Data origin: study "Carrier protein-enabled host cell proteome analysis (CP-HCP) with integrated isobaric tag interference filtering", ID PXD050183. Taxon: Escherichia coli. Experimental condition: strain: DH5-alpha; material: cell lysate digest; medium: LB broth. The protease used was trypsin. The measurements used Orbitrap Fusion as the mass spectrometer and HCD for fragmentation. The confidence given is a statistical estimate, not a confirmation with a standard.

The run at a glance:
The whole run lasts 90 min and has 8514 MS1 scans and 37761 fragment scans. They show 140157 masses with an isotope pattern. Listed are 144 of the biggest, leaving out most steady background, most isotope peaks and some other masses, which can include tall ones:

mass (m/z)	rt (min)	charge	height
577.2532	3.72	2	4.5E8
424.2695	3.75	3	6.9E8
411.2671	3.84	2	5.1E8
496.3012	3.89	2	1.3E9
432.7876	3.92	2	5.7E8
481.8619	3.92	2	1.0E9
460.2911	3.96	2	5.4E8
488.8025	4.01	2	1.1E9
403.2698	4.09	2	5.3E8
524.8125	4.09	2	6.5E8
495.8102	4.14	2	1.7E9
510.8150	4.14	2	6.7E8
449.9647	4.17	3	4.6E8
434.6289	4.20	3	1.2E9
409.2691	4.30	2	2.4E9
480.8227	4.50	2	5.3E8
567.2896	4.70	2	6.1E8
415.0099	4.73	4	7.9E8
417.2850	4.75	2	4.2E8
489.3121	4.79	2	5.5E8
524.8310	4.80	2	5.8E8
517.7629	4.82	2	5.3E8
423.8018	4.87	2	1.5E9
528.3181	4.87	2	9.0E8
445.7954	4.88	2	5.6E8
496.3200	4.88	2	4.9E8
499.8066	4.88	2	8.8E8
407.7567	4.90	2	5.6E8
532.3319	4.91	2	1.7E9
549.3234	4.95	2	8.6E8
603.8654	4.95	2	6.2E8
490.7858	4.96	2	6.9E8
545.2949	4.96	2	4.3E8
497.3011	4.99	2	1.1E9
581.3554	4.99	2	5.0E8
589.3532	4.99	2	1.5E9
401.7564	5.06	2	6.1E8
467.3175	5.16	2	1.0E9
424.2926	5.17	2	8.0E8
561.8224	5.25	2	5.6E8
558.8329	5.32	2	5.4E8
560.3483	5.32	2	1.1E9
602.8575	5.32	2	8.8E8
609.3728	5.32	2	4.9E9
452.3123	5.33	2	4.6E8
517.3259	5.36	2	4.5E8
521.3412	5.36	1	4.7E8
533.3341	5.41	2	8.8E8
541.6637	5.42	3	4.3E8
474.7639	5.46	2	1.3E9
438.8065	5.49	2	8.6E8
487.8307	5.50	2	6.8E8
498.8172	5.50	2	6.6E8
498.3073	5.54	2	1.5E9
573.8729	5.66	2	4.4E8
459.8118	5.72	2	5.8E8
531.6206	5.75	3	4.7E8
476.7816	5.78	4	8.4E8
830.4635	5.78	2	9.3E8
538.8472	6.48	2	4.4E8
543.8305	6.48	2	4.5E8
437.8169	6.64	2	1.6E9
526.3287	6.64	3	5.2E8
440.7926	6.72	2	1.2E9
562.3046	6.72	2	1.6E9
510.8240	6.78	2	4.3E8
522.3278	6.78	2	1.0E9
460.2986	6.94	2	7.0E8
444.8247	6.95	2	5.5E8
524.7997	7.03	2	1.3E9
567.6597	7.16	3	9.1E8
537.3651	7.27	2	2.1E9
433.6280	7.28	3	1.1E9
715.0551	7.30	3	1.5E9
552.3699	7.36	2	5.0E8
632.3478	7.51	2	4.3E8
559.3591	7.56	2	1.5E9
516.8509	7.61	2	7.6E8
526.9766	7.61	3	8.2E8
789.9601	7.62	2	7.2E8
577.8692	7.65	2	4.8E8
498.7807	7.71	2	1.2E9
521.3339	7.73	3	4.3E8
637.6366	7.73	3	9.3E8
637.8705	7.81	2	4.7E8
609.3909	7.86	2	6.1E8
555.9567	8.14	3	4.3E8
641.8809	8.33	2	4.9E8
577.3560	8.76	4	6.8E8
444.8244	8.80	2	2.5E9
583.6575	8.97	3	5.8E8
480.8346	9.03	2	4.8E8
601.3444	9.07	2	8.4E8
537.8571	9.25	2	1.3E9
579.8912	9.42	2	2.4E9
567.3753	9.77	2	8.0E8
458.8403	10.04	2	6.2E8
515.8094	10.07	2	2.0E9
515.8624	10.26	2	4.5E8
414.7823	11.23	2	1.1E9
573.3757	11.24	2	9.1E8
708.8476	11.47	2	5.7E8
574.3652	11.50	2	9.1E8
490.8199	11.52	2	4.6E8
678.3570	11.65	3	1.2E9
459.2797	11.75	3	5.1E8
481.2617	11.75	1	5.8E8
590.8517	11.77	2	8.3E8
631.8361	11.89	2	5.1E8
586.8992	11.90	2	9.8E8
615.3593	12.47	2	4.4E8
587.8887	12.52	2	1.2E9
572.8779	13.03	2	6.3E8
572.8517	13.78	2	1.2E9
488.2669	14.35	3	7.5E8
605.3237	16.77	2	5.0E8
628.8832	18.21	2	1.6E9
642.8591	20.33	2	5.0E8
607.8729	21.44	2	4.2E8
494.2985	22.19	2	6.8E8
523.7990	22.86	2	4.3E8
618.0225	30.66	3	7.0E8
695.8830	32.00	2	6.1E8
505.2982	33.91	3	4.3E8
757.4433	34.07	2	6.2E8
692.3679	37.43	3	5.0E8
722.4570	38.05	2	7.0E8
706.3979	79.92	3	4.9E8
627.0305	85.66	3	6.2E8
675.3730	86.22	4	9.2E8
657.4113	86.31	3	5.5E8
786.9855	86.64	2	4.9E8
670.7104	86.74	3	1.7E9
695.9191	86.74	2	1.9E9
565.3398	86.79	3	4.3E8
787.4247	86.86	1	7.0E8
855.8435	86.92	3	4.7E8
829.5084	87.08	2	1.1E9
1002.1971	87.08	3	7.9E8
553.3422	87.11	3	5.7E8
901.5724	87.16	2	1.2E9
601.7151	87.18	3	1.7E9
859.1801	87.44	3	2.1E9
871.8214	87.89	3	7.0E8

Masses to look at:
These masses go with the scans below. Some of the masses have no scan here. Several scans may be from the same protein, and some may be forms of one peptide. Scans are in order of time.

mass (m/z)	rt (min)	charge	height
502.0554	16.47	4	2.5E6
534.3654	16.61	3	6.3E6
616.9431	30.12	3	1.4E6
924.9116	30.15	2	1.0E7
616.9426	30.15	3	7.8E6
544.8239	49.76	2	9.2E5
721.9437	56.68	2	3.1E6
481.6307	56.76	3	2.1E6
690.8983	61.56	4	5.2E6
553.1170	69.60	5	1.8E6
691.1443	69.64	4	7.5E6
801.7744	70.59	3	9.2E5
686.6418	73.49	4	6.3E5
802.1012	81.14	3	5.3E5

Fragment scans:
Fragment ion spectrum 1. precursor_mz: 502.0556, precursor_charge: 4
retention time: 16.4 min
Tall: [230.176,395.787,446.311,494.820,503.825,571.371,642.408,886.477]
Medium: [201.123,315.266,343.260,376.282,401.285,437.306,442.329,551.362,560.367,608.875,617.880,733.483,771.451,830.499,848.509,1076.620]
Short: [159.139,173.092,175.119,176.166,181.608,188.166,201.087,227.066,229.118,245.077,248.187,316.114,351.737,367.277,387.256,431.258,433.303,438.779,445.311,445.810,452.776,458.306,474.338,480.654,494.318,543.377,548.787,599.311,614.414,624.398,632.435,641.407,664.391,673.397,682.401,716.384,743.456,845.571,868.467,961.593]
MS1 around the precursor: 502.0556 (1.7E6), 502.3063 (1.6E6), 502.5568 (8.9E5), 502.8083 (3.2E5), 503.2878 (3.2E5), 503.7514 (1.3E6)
Interpreted peaks: 376.282 [y1 +K[TMT6plex]], 367.277 [y2^2 +K[TMT6plex]], 395.787 [y3^2 +G], 446.311 [y4^2 +T], 503.825 [y5^2 +D], 560.367 [y6^2 +I], 617.880 [y7^2 +D], 682.401 [y8^2 +E], 343.260 [b1 +[TMT6plex]-I], 442.329 [b2 +V], 571.371 [b3 +E], 642.408 [b4 +A], 771.451 [b5 +E], 886.477 [b6 +D], 437.306 [y4-H2O^2], 494.820 [y5-H2O^2], 551.362 [y6-H2O^2], 608.875 [y7-H2O^2], 673.397 [y8-H2O^2], 624.398 [b4-H2O], 868.467 [b6-H2O], 315.266 [a1], 543.377 [a3], 614.414 [a4], 743.456 [a5]
Peptide call: [TMT6plex]-IVEAEDIDTGK[TMT6plex]K[TMT6plex] (confidence 0.99)
Protein: Aerobic glycerol-3-phosphate dehydrogenase (glpD, P13035)

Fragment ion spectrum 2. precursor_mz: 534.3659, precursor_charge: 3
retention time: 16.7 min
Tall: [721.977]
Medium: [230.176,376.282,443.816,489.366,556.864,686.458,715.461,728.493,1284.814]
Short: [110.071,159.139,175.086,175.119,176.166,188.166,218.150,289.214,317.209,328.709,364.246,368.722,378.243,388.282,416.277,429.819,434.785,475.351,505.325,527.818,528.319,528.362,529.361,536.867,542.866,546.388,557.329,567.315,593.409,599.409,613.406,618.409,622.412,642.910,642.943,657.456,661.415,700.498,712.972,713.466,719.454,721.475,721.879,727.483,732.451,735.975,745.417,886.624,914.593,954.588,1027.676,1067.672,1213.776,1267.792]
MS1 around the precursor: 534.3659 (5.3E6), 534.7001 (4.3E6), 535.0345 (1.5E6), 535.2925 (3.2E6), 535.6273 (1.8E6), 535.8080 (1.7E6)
Interpreted peaks: 376.282 [y1 +K[TMT6plex]], 489.366 [y2 +I], 618.409 [y3 +E], 715.461 [y4 +P], 536.867 [y5^2 +K[TMT6plex]], 593.409 [y6^2 +L], 642.943 [y7^2 +V], 317.209 [b1 +[TMT6plex]-S], 416.277 [b2 +V], 529.361 [b3 +L], 886.624 [b4 +K[TMT6plex]], 443.816 [b4^2], 556.864 [b6^2 +PE], 613.406 [b7^2 +I], 289.214 [a1], 388.282 [a2], 528.362 [p-H2O^3]
Peptide call: [TMT6plex]-SVLK[TMT6plex]PEIK[TMT6plex] (confidence 0.99)
Protein: Aerobic glycerol-3-phosphate dehydrogenase (glpD, P13035)

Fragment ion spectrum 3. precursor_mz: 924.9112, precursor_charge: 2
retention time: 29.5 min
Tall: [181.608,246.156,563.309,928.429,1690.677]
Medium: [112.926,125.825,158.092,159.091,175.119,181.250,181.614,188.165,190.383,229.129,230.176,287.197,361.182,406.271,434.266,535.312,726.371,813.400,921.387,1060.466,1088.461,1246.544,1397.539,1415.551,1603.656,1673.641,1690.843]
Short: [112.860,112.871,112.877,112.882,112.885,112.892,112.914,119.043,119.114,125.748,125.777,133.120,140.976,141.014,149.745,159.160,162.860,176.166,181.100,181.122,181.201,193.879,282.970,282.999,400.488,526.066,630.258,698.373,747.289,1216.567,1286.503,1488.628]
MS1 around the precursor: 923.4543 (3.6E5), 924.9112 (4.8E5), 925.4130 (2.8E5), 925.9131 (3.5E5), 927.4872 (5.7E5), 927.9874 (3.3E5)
Interpreted peaks: 175.119 [y1 +R], 246.156 [y2 +A], 361.182 [y3 +D], 921.387 [y7], 1286.503 [y10 +YSD], 1415.551 [y11 +E], 287.197 [b1 +[TMT6plex]-G], 434.266 [b2 +F], 563.309 [b3 +E], 726.371 [b4 +Y], 813.400 [b5 +S], 928.429 [b6 +D], 1088.461 [b7 +C[Carbamidomethyl]], 1488.628 [b10 +WVD], 1603.656 [b11 +D], 158.092 [y1-NH3], 229.129 [y2-NH3], 1397.539 [y11-H2O], 406.271 [a2], 535.312 [a3], 698.373 [a4], 1060.466 [a7], 159.091 [imm(W)]
Peptide call: [TMT6plex]-GFEYSDC[Carbamidomethyl]WVDDAR (confidence 0.99)
Protein: Aerobic glycerol-3-phosphate dehydrogenase (glpD, P13035)

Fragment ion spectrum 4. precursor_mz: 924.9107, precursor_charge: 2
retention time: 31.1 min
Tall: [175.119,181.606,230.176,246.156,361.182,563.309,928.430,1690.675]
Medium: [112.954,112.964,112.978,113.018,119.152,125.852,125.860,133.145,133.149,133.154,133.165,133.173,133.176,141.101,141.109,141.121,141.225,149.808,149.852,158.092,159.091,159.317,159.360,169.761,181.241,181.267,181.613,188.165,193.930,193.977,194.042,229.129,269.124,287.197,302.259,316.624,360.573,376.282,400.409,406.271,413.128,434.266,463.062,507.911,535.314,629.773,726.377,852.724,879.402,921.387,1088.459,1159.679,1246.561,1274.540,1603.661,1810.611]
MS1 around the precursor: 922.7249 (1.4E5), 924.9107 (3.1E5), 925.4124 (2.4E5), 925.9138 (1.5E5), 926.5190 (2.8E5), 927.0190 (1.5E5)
Same precursor as scan 3, but 2 min later. Recurring here: scan 3's b4, b6, b7, b11, y1, y2, y3 and y7.
Interpreted peaks: 175.119 [y1 +R], 246.156 [y2 +A], 361.182 [y3 +D], 921.387 [y7], 434.266 [b2 +[TMT6plex]-GF], 563.309 [b3 +E], 726.377 [b4 +Y], 928.430 [b6 +SD], 1088.459 [b7 +C[Carbamidomethyl]], 1274.540 [b8 +W], 1603.661 [b11 +VDD], 158.092 [y1-NH3], 229.129 [y2-NH3], 406.271 [a2], 535.314 [a3], 159.091 [imm(W)]
Peptide call: [TMT6plex]-GFEYSDC[Carbamidomethyl]WVDDAR (confidence 0.99)
Protein: Aerobic glycerol-3-phosphate dehydrogenase (glpD, P13035)

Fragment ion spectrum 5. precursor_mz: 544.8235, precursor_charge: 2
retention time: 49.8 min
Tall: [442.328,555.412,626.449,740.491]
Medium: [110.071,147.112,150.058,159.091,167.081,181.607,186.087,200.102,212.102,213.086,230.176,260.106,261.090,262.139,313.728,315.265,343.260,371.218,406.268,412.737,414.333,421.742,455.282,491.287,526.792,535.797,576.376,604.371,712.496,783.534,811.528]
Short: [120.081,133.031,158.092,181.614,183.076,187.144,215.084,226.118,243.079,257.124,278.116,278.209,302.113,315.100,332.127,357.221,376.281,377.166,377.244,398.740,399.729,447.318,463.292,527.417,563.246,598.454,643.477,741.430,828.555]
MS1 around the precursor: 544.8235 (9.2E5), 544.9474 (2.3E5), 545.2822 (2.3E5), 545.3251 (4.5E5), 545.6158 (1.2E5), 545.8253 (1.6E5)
Interpreted peaks: 150.058 [y1 +M], 278.116 [y2 +Q], 343.260 [b1 +[TMT6plex]-L], 442.328 [b2 +V], 555.412 [b3 +L], 626.449 [b4 +A], 740.491 [b5 +N], 811.528 [b6 +A], 260.106 [y2-H2O], 261.090 [y2-NH3], 332.127 [y3-NH3], 315.265 [a1], 414.333 [a2], 527.417 [a3], 598.454 [a4], 712.496 [a5], 783.534 [a6], 158.092 [internal-AN-CO], 186.087 [internal-AN], 200.102 [internal-AQ], 257.124 [internal-ANA]
Peptide call: [TMT6plex]-LVLANAQM (confidence 0.99)
Protein: Aerobic glycerol-3-phosphate dehydrogenase (glpD, P13035)

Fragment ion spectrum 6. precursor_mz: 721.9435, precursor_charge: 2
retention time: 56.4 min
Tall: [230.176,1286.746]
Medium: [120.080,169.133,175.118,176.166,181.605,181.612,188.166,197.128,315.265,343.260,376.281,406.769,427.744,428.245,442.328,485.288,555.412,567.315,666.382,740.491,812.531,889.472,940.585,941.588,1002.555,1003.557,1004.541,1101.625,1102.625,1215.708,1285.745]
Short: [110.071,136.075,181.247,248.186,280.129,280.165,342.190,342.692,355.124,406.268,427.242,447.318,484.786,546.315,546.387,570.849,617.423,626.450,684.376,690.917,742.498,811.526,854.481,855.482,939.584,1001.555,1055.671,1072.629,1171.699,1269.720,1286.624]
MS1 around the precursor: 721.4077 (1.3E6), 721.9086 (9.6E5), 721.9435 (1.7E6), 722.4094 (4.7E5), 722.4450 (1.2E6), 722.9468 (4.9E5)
Relative to scan 5, this peptide measures about 354.24 Da heavier. Recurring here: scan 5's b1, b2, b3, b4, b5 and b6.
Interpreted peaks: 175.118 [y1 +R], 1001.555 [y9], 343.260 [b1 +[TMT6plex]-L], 442.328 [b2 +V], 555.412 [b3 +L], 626.450 [b4 +A], 740.491 [b5 +N], 811.526 [b6 +A], 939.584 [b7 +Q], 315.265 [a1]
Peptide call: [TMT6plex]-LVLANAQMVVR (confidence 0.99)
Protein: Aerobic glycerol-3-phosphate dehydrogenase (glpD, P13035)

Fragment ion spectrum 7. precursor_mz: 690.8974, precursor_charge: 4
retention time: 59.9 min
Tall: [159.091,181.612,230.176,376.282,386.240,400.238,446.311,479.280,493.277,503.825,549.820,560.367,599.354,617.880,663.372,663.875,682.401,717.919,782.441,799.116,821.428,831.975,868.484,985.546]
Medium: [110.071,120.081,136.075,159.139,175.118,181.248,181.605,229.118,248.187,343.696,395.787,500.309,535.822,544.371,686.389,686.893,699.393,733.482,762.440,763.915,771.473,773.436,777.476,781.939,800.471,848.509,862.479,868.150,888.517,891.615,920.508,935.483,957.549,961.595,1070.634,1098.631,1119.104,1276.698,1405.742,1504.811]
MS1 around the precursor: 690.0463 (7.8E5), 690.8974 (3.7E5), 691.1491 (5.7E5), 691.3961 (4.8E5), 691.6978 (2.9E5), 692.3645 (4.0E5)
Relative to scan 1, the neutral mass is about 755.37 Da heavier. Recurring here: that scan's y1, y3^2, y4^2, y5^2, y6^2, y7^2 and y8^2. Moved by the same mass: that scan's b1 to 1098.631 (b7 here).
Interpreted peaks: 376.282 [y1 +K[TMT6plex]], 395.787 [y3^2 +GK[TMT6plex]], 891.615 [y4 +T], 446.311 [y4^2], 503.825 [y5^2 +D], 560.367 [y6^2 +I], 617.880 [y7^2 +D], 682.401 [y8^2 +E], 717.919 [y9^2 +A], 782.441 [y10^2 +E], 831.975 [y11^2 +V], 888.517 [y12^2 +I], 686.389 [b4], 343.696 [b4^2], 400.238 [b5^2 +L], 985.546 [b6 +W], 493.277 [b6^2], 1098.631 [b7 +I], 549.820 [b7^2], 599.354 [b8^2 +V], 663.875 [b9^2 +E], 699.393 [b10^2 +A], 763.915 [b11^2 +E], 821.428 [b12^2 +D], 935.483 [b14^2 +ID], 773.436 [y10-H2O^2], 957.549 [a6], 1070.634 [a7], 229.118 [internal-VE], 159.091 [imm(W)]
Peptide call: [TMT6plex]-RENGLWIVEAEDIDTGK[TMT6plex]K[TMT6plex] (confidence 0.99)
Protein: Aerobic glycerol-3-phosphate dehydrogenase (glpD, P13035)

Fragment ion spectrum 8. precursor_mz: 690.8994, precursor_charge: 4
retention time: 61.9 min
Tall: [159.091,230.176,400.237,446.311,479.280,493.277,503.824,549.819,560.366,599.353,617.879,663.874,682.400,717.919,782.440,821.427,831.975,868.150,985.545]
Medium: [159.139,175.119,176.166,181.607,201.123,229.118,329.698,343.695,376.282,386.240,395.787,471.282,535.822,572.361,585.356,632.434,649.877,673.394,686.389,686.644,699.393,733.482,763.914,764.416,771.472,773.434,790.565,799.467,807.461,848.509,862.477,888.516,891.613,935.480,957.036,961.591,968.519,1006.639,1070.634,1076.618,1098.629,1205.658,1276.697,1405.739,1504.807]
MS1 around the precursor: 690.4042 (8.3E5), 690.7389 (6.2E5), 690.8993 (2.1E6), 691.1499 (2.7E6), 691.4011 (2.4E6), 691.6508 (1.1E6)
Same precursor as scan 7, but 2 min later. The peaks in common include that scan's y5^2, y6^2, y7^2, y8^2, y9^2, y10^2, y11^2 and y12^2.
Interpreted peaks: 376.282 [y1 +K[TMT6plex]], 790.565 [y3 +GK[TMT6plex]], 395.787 [y3^2], 891.613 [y4 +T], 446.311 [y4^2], 1006.639 [y5 +D], 503.824 [y5^2], 560.366 [y6^2 +I], 617.879 [y7^2 +D], 682.400 [y8^2 +E], 717.919 [y9^2 +A], 782.440 [y10^2 +E], 831.975 [y11^2 +V], 888.516 [y12^2 +I], 686.389 [b4], 343.695 [b4^2], 799.467 [b5 +L], 400.237 [b5^2], 985.545 [b6 +W], 493.277 [b6^2], 1098.629 [b7 +I], 549.819 [b7^2], 599.353 [b8^2 +V], 663.874 [b9^2 +E], 699.393 [b10^2 +A], 763.914 [b11^2 +E], 821.427 [b12^2 +D], 935.480 [b14^2 +ID], 673.394 [y8-H2O^2], 773.434 [y10-H2O^2], 968.519 [b6-NH3], 771.472 [a5], 1070.634 [a7], 686.644 [p-NH3^4], 201.123 [internal-VE-CO], 229.118 [internal-VE], 159.091 [imm(W)], 764.416 [b11^2 13C]
Peptide call: [TMT6plex]-RENGLWIVEAEDIDTGK[TMT6plex]K[TMT6plex] (confidence 0.99)
Protein: Aerobic glycerol-3-phosphate dehydrogenase (glpD, P13035)

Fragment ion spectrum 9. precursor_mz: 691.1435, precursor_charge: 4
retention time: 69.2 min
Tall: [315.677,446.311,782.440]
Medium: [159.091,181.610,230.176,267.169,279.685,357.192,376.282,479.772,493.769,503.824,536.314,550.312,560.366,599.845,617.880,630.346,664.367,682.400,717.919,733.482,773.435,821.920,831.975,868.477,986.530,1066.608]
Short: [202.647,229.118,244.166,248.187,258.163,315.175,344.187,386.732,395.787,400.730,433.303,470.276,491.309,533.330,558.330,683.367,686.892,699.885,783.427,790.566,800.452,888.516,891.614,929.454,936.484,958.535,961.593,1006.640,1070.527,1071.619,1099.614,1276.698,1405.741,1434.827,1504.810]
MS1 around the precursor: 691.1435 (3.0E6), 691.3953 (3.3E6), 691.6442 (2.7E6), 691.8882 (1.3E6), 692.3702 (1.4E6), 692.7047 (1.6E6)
Relative to scan 8, this peptide measures about 0.98 Da heavier. Recurring here: scan 8's y5^2, y6^2, y7^2, y8^2, y9^2, y10^2, y11^2 and y12^2. Shifted by that mass, divided by the ion's charge: that scan's b4^2 to 344.187, b5 to 800.452, b5^2 to 400.730, b6 to 986.530, b6^2 to 493.769.
Interpreted peaks: 376.282 [y1 +K[TMT6plex]], 790.566 [y3 +GK[TMT6plex]], 395.787 [y3^2], 891.614 [y4 +T], 446.311 [y4^2], 1006.640 [y5 +D], 503.824 [y5^2], 560.366 [y6^2 +I], 617.880 [y7^2 +D], 682.400 [y8^2 +E], 1434.827 [y9 +A], 717.919 [y9^2], 782.440 [y10^2 +E], 831.975 [y11^2 +V], 888.516 [y12^2 +I], 1066.608 [y15^2 +GLW], 258.163 [b2^2 +[TMT6plex]-RE], 630.346 [b3 +N[Deamidated]], 315.677 [b3^2], 344.187 [b4^2 +G], 800.452 [b5 +L], 400.730 [b5^2], 986.530 [b6 +W], 493.769 [b6^2], 1099.614 [b7 +I], 550.312 [b7^2], 599.845 [b8^2 +V], 664.367 [b9^2 +E], 699.885 [b10^2 +A], 821.920 [b12^2 +ED], 773.435 [y10-H2O^2], 783.427 [b5-NH3], 958.535 [a6], 1071.619 [a7], 686.892 [p-NH3^4], 229.118 [internal-VE], 357.192 [internal-GLW], 159.091 [imm(W)]
Peptide call: [TMT6plex]-REN[Deamidated]GLWIVEAEDIDTGK[TMT6plex]K[TMT6plex] (confidence 0.99)
Protein: Aerobic glycerol-3-phosphate dehydrogenase (glpD, P13035)

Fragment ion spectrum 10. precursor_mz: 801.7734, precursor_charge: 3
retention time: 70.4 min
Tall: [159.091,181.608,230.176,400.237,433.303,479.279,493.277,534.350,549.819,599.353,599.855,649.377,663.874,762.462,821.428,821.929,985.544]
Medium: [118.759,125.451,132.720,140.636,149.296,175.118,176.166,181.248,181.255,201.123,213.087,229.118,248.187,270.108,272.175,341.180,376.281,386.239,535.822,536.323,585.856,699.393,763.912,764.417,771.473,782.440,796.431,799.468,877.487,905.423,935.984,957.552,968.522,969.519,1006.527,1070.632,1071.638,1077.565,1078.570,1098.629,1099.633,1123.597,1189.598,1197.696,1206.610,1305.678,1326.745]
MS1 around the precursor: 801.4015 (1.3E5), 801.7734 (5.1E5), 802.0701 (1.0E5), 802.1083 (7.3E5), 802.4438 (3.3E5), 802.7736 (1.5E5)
Compared with scan 7, this peptide measures about 357.26 Da lighter. Recurring here: scan 7's b7, b7^2, b8^2, b9^2, b10^2, b11^2, b12^2 and y1. Shifted by that mass: that scan's y4 to 534.350 (y3 here).
Interpreted peaks: 376.281 [y1 +K[TMT6plex]], 433.303 [y2 +G], 534.350 [y3 +T], 649.377 [y4 +D], 762.462 [y5 +I], 877.487 [y6 +D], 1006.527 [y7 +E], 1077.565 [y8 +A], 1206.610 [y9 +E], 1305.678 [y10 +V], 799.468 [b5], 400.237 [b5^2], 985.544 [b6 +W], 493.277 [b6^2], 1098.629 [b7 +I], 549.819 [b7^2], 1197.696 [b8 +V], 599.353 [b8^2], 1326.745 [b9 +E], 663.874 [b9^2], 699.393 [b10^2 +A], 763.912 [b11^2 +E], 821.428 [b12^2 +D], 782.440 [b5-NH3], 968.522 [b6-NH3], 771.473 [a5], 957.552 [a6], 1070.632 [a7], 201.123 [internal-VE-CO], 229.118 [internal-VE], 159.091 [imm(W)], 821.929 [b12^2 13C], 969.519 [b6-NH3 13C], 1071.638 [a7 13C], 1078.570 [y8 13C]
Peptide call: [TMT6plex]-RENGLWIVEAEDIDTGK[TMT6plex] (confidence 0.99)
Protein: Aerobic glycerol-3-phosphate dehydrogenase (glpD, P13035)

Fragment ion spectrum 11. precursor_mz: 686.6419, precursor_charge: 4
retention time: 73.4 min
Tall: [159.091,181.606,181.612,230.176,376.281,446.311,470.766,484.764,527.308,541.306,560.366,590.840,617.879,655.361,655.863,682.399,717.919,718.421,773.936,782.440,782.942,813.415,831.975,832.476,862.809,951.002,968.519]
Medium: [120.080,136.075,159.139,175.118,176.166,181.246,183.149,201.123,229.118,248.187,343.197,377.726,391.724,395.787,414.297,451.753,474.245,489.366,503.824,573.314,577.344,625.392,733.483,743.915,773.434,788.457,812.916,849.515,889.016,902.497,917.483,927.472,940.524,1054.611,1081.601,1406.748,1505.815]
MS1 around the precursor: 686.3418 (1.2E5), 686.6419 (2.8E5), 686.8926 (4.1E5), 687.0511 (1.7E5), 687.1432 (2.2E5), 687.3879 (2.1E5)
Relative to scan 7, this peptide measures about 17.02 Da lighter. The peaks in common include scan 7's y3^2, y4^2, y5^2, y6^2, y7^2, y8^2, y9^2 and y11^2. Shifted by that mass, divided by the ion's charge: that scan's b5^2 to 391.724, b6 to 968.519, b6^2 to 484.764, b7 to 1081.601, b7^2 to 541.306.
Interpreted peaks: 376.281 [y1 +K[TMT6plex]], 395.787 [y3^2 +GK[TMT6plex]], 446.311 [y4^2 +T], 503.824 [y5^2 +D], 560.366 [y6^2 +I], 617.879 [y7^2 +D], 682.399 [y8^2 +E], 717.919 [y9^2 +A], 831.975 [y11^2 +VE], 782.440 [b5], 391.724 [b5^2], 968.519 [b6 +W], 484.764 [b6^2], 1081.601 [b7 +I], 541.306 [b7^2], 590.840 [b8^2 +V], 655.361 [b9^2 +E], 812.916 [b12^2 +AED], 773.434 [y10-H2O^2], 940.524 [a6], 201.123 [internal-VE-CO], 229.118 [internal-VE], 159.091 [imm(W)], 655.863 [b9^2 13C], 718.421 [y9^2 13C]
Peptide call: [TMT6plex]-REN[Ammonia-loss]GLWIVEAEDIDTGK[TMT6plex]K[TMT6plex] (confidence 0.70)
Protein: Aerobic glycerol-3-phosphate dehydrogenase (glpD, P13035), if the peptide is right

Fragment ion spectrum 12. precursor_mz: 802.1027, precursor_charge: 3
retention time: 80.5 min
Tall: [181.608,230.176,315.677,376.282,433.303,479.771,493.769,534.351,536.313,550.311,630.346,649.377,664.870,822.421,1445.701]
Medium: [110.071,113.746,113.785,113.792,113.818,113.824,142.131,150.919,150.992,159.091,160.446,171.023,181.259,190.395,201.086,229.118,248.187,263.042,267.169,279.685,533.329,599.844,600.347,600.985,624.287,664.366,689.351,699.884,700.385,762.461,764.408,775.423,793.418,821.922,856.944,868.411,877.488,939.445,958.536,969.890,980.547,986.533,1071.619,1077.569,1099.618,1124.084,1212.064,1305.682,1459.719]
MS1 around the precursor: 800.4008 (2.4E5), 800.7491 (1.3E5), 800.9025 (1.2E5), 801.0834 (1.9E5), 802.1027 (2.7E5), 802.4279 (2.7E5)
Compared with scan 10, this peptide measures about 0.99 Da heavier. Recurring here: scan 10's y1, y2, y3, y4, y5, y6, y8 and y10. Moved by the same mass, divided by the ion's charge: that scan's b6 to 986.533, b6^2 to 493.769, b7 to 1099.618, b7^2 to 550.311, b8^2 to 599.844.
Interpreted peaks: 376.282 [y1 +K[TMT6plex]], 433.303 [y2 +G], 534.351 [y3 +T], 649.377 [y4 +D], 762.461 [y5 +I], 877.488 [y6 +D], 1077.569 [y8 +AE], 1305.682 [y10 +VE], 630.346 [b3 +[TMT6plex]-REN[Deamidated]], 315.677 [b3^2], 986.533 [b6 +GLW], 493.769 [b6^2], 1099.618 [b7 +I], 550.311 [b7^2], 599.844 [b8^2 +V], 664.366 [b9^2 +E], 699.884 [b10^2 +A], 764.408 [b11^2 +E], 821.922 [b12^2 +D], 958.536 [a6], 1071.619 [a7], 201.086 [internal-EA], 229.118 [internal-VE], 159.091 [imm(W)], 664.870 [b9^2 13C], 700.385 [b10^2 13C]
Peptide call: [TMT6plex]-REN[Deamidated]GLWIVEAEDIDTGK[TMT6plex] (confidence 0.99)
Protein: Aerobic glycerol-3-phosphate dehydrogenase (glpD, P13035)

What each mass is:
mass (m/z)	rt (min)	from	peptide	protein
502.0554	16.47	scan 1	[TMT6plex]-IVEAEDIDTGK[TMT6plex]K[TMT6plex]	glpD
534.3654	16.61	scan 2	[TMT6plex]-SVLK[TMT6plex]PEIK[TMT6plex]	glpD
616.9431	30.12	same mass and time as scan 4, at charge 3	[TMT6plex]-GFEYSDC[Carbamidomethyl]WVDDAR	glpD
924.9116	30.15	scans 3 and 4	[TMT6plex]-GFEYSDC[Carbamidomethyl]WVDDAR	glpD
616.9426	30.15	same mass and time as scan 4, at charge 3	[TMT6plex]-GFEYSDC[Carbamidomethyl]WVDDAR	glpD
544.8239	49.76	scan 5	[TMT6plex]-LVLANAQM	glpD
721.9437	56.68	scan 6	[TMT6plex]-LVLANAQMVVR	glpD
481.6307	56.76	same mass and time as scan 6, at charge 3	[TMT6plex]-LVLANAQMVVR	glpD
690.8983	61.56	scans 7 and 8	[TMT6plex]-RENGLWIVEAEDIDTGK[TMT6plex]K[TMT6plex]	glpD
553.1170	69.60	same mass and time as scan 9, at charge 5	[TMT6plex]-REN[Deamidated]GLWIVEAEDIDTGK[TMT6plex]K[TMT6plex]	glpD
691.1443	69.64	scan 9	[TMT6plex]-REN[Deamidated]GLWIVEAEDIDTGK[TMT6plex]K[TMT6plex]	glpD
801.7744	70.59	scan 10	[TMT6plex]-RENGLWIVEAEDIDTGK[TMT6plex]	glpD
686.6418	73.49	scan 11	[TMT6plex]-REN[Ammonia-loss]GLWIVEAEDIDTGK[TMT6plex]K[TMT6plex] (uncertain)	glpD, if the peptide is right
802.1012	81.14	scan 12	[TMT6plex]-REN[Deamidated]GLWIVEAEDIDTGK[TMT6plex]	glpD

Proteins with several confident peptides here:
- Scans 1, 2, 3, 4, 5, 6, 7, 8, 9, 10 and 12: 7 peptides of Aerobic glycerol-3-phosphate dehydrogenase (glpD, P13035). These scans cover residues 129-136, 138-161 and 177-194 of its 501 residues. Scan 11 may belong here too.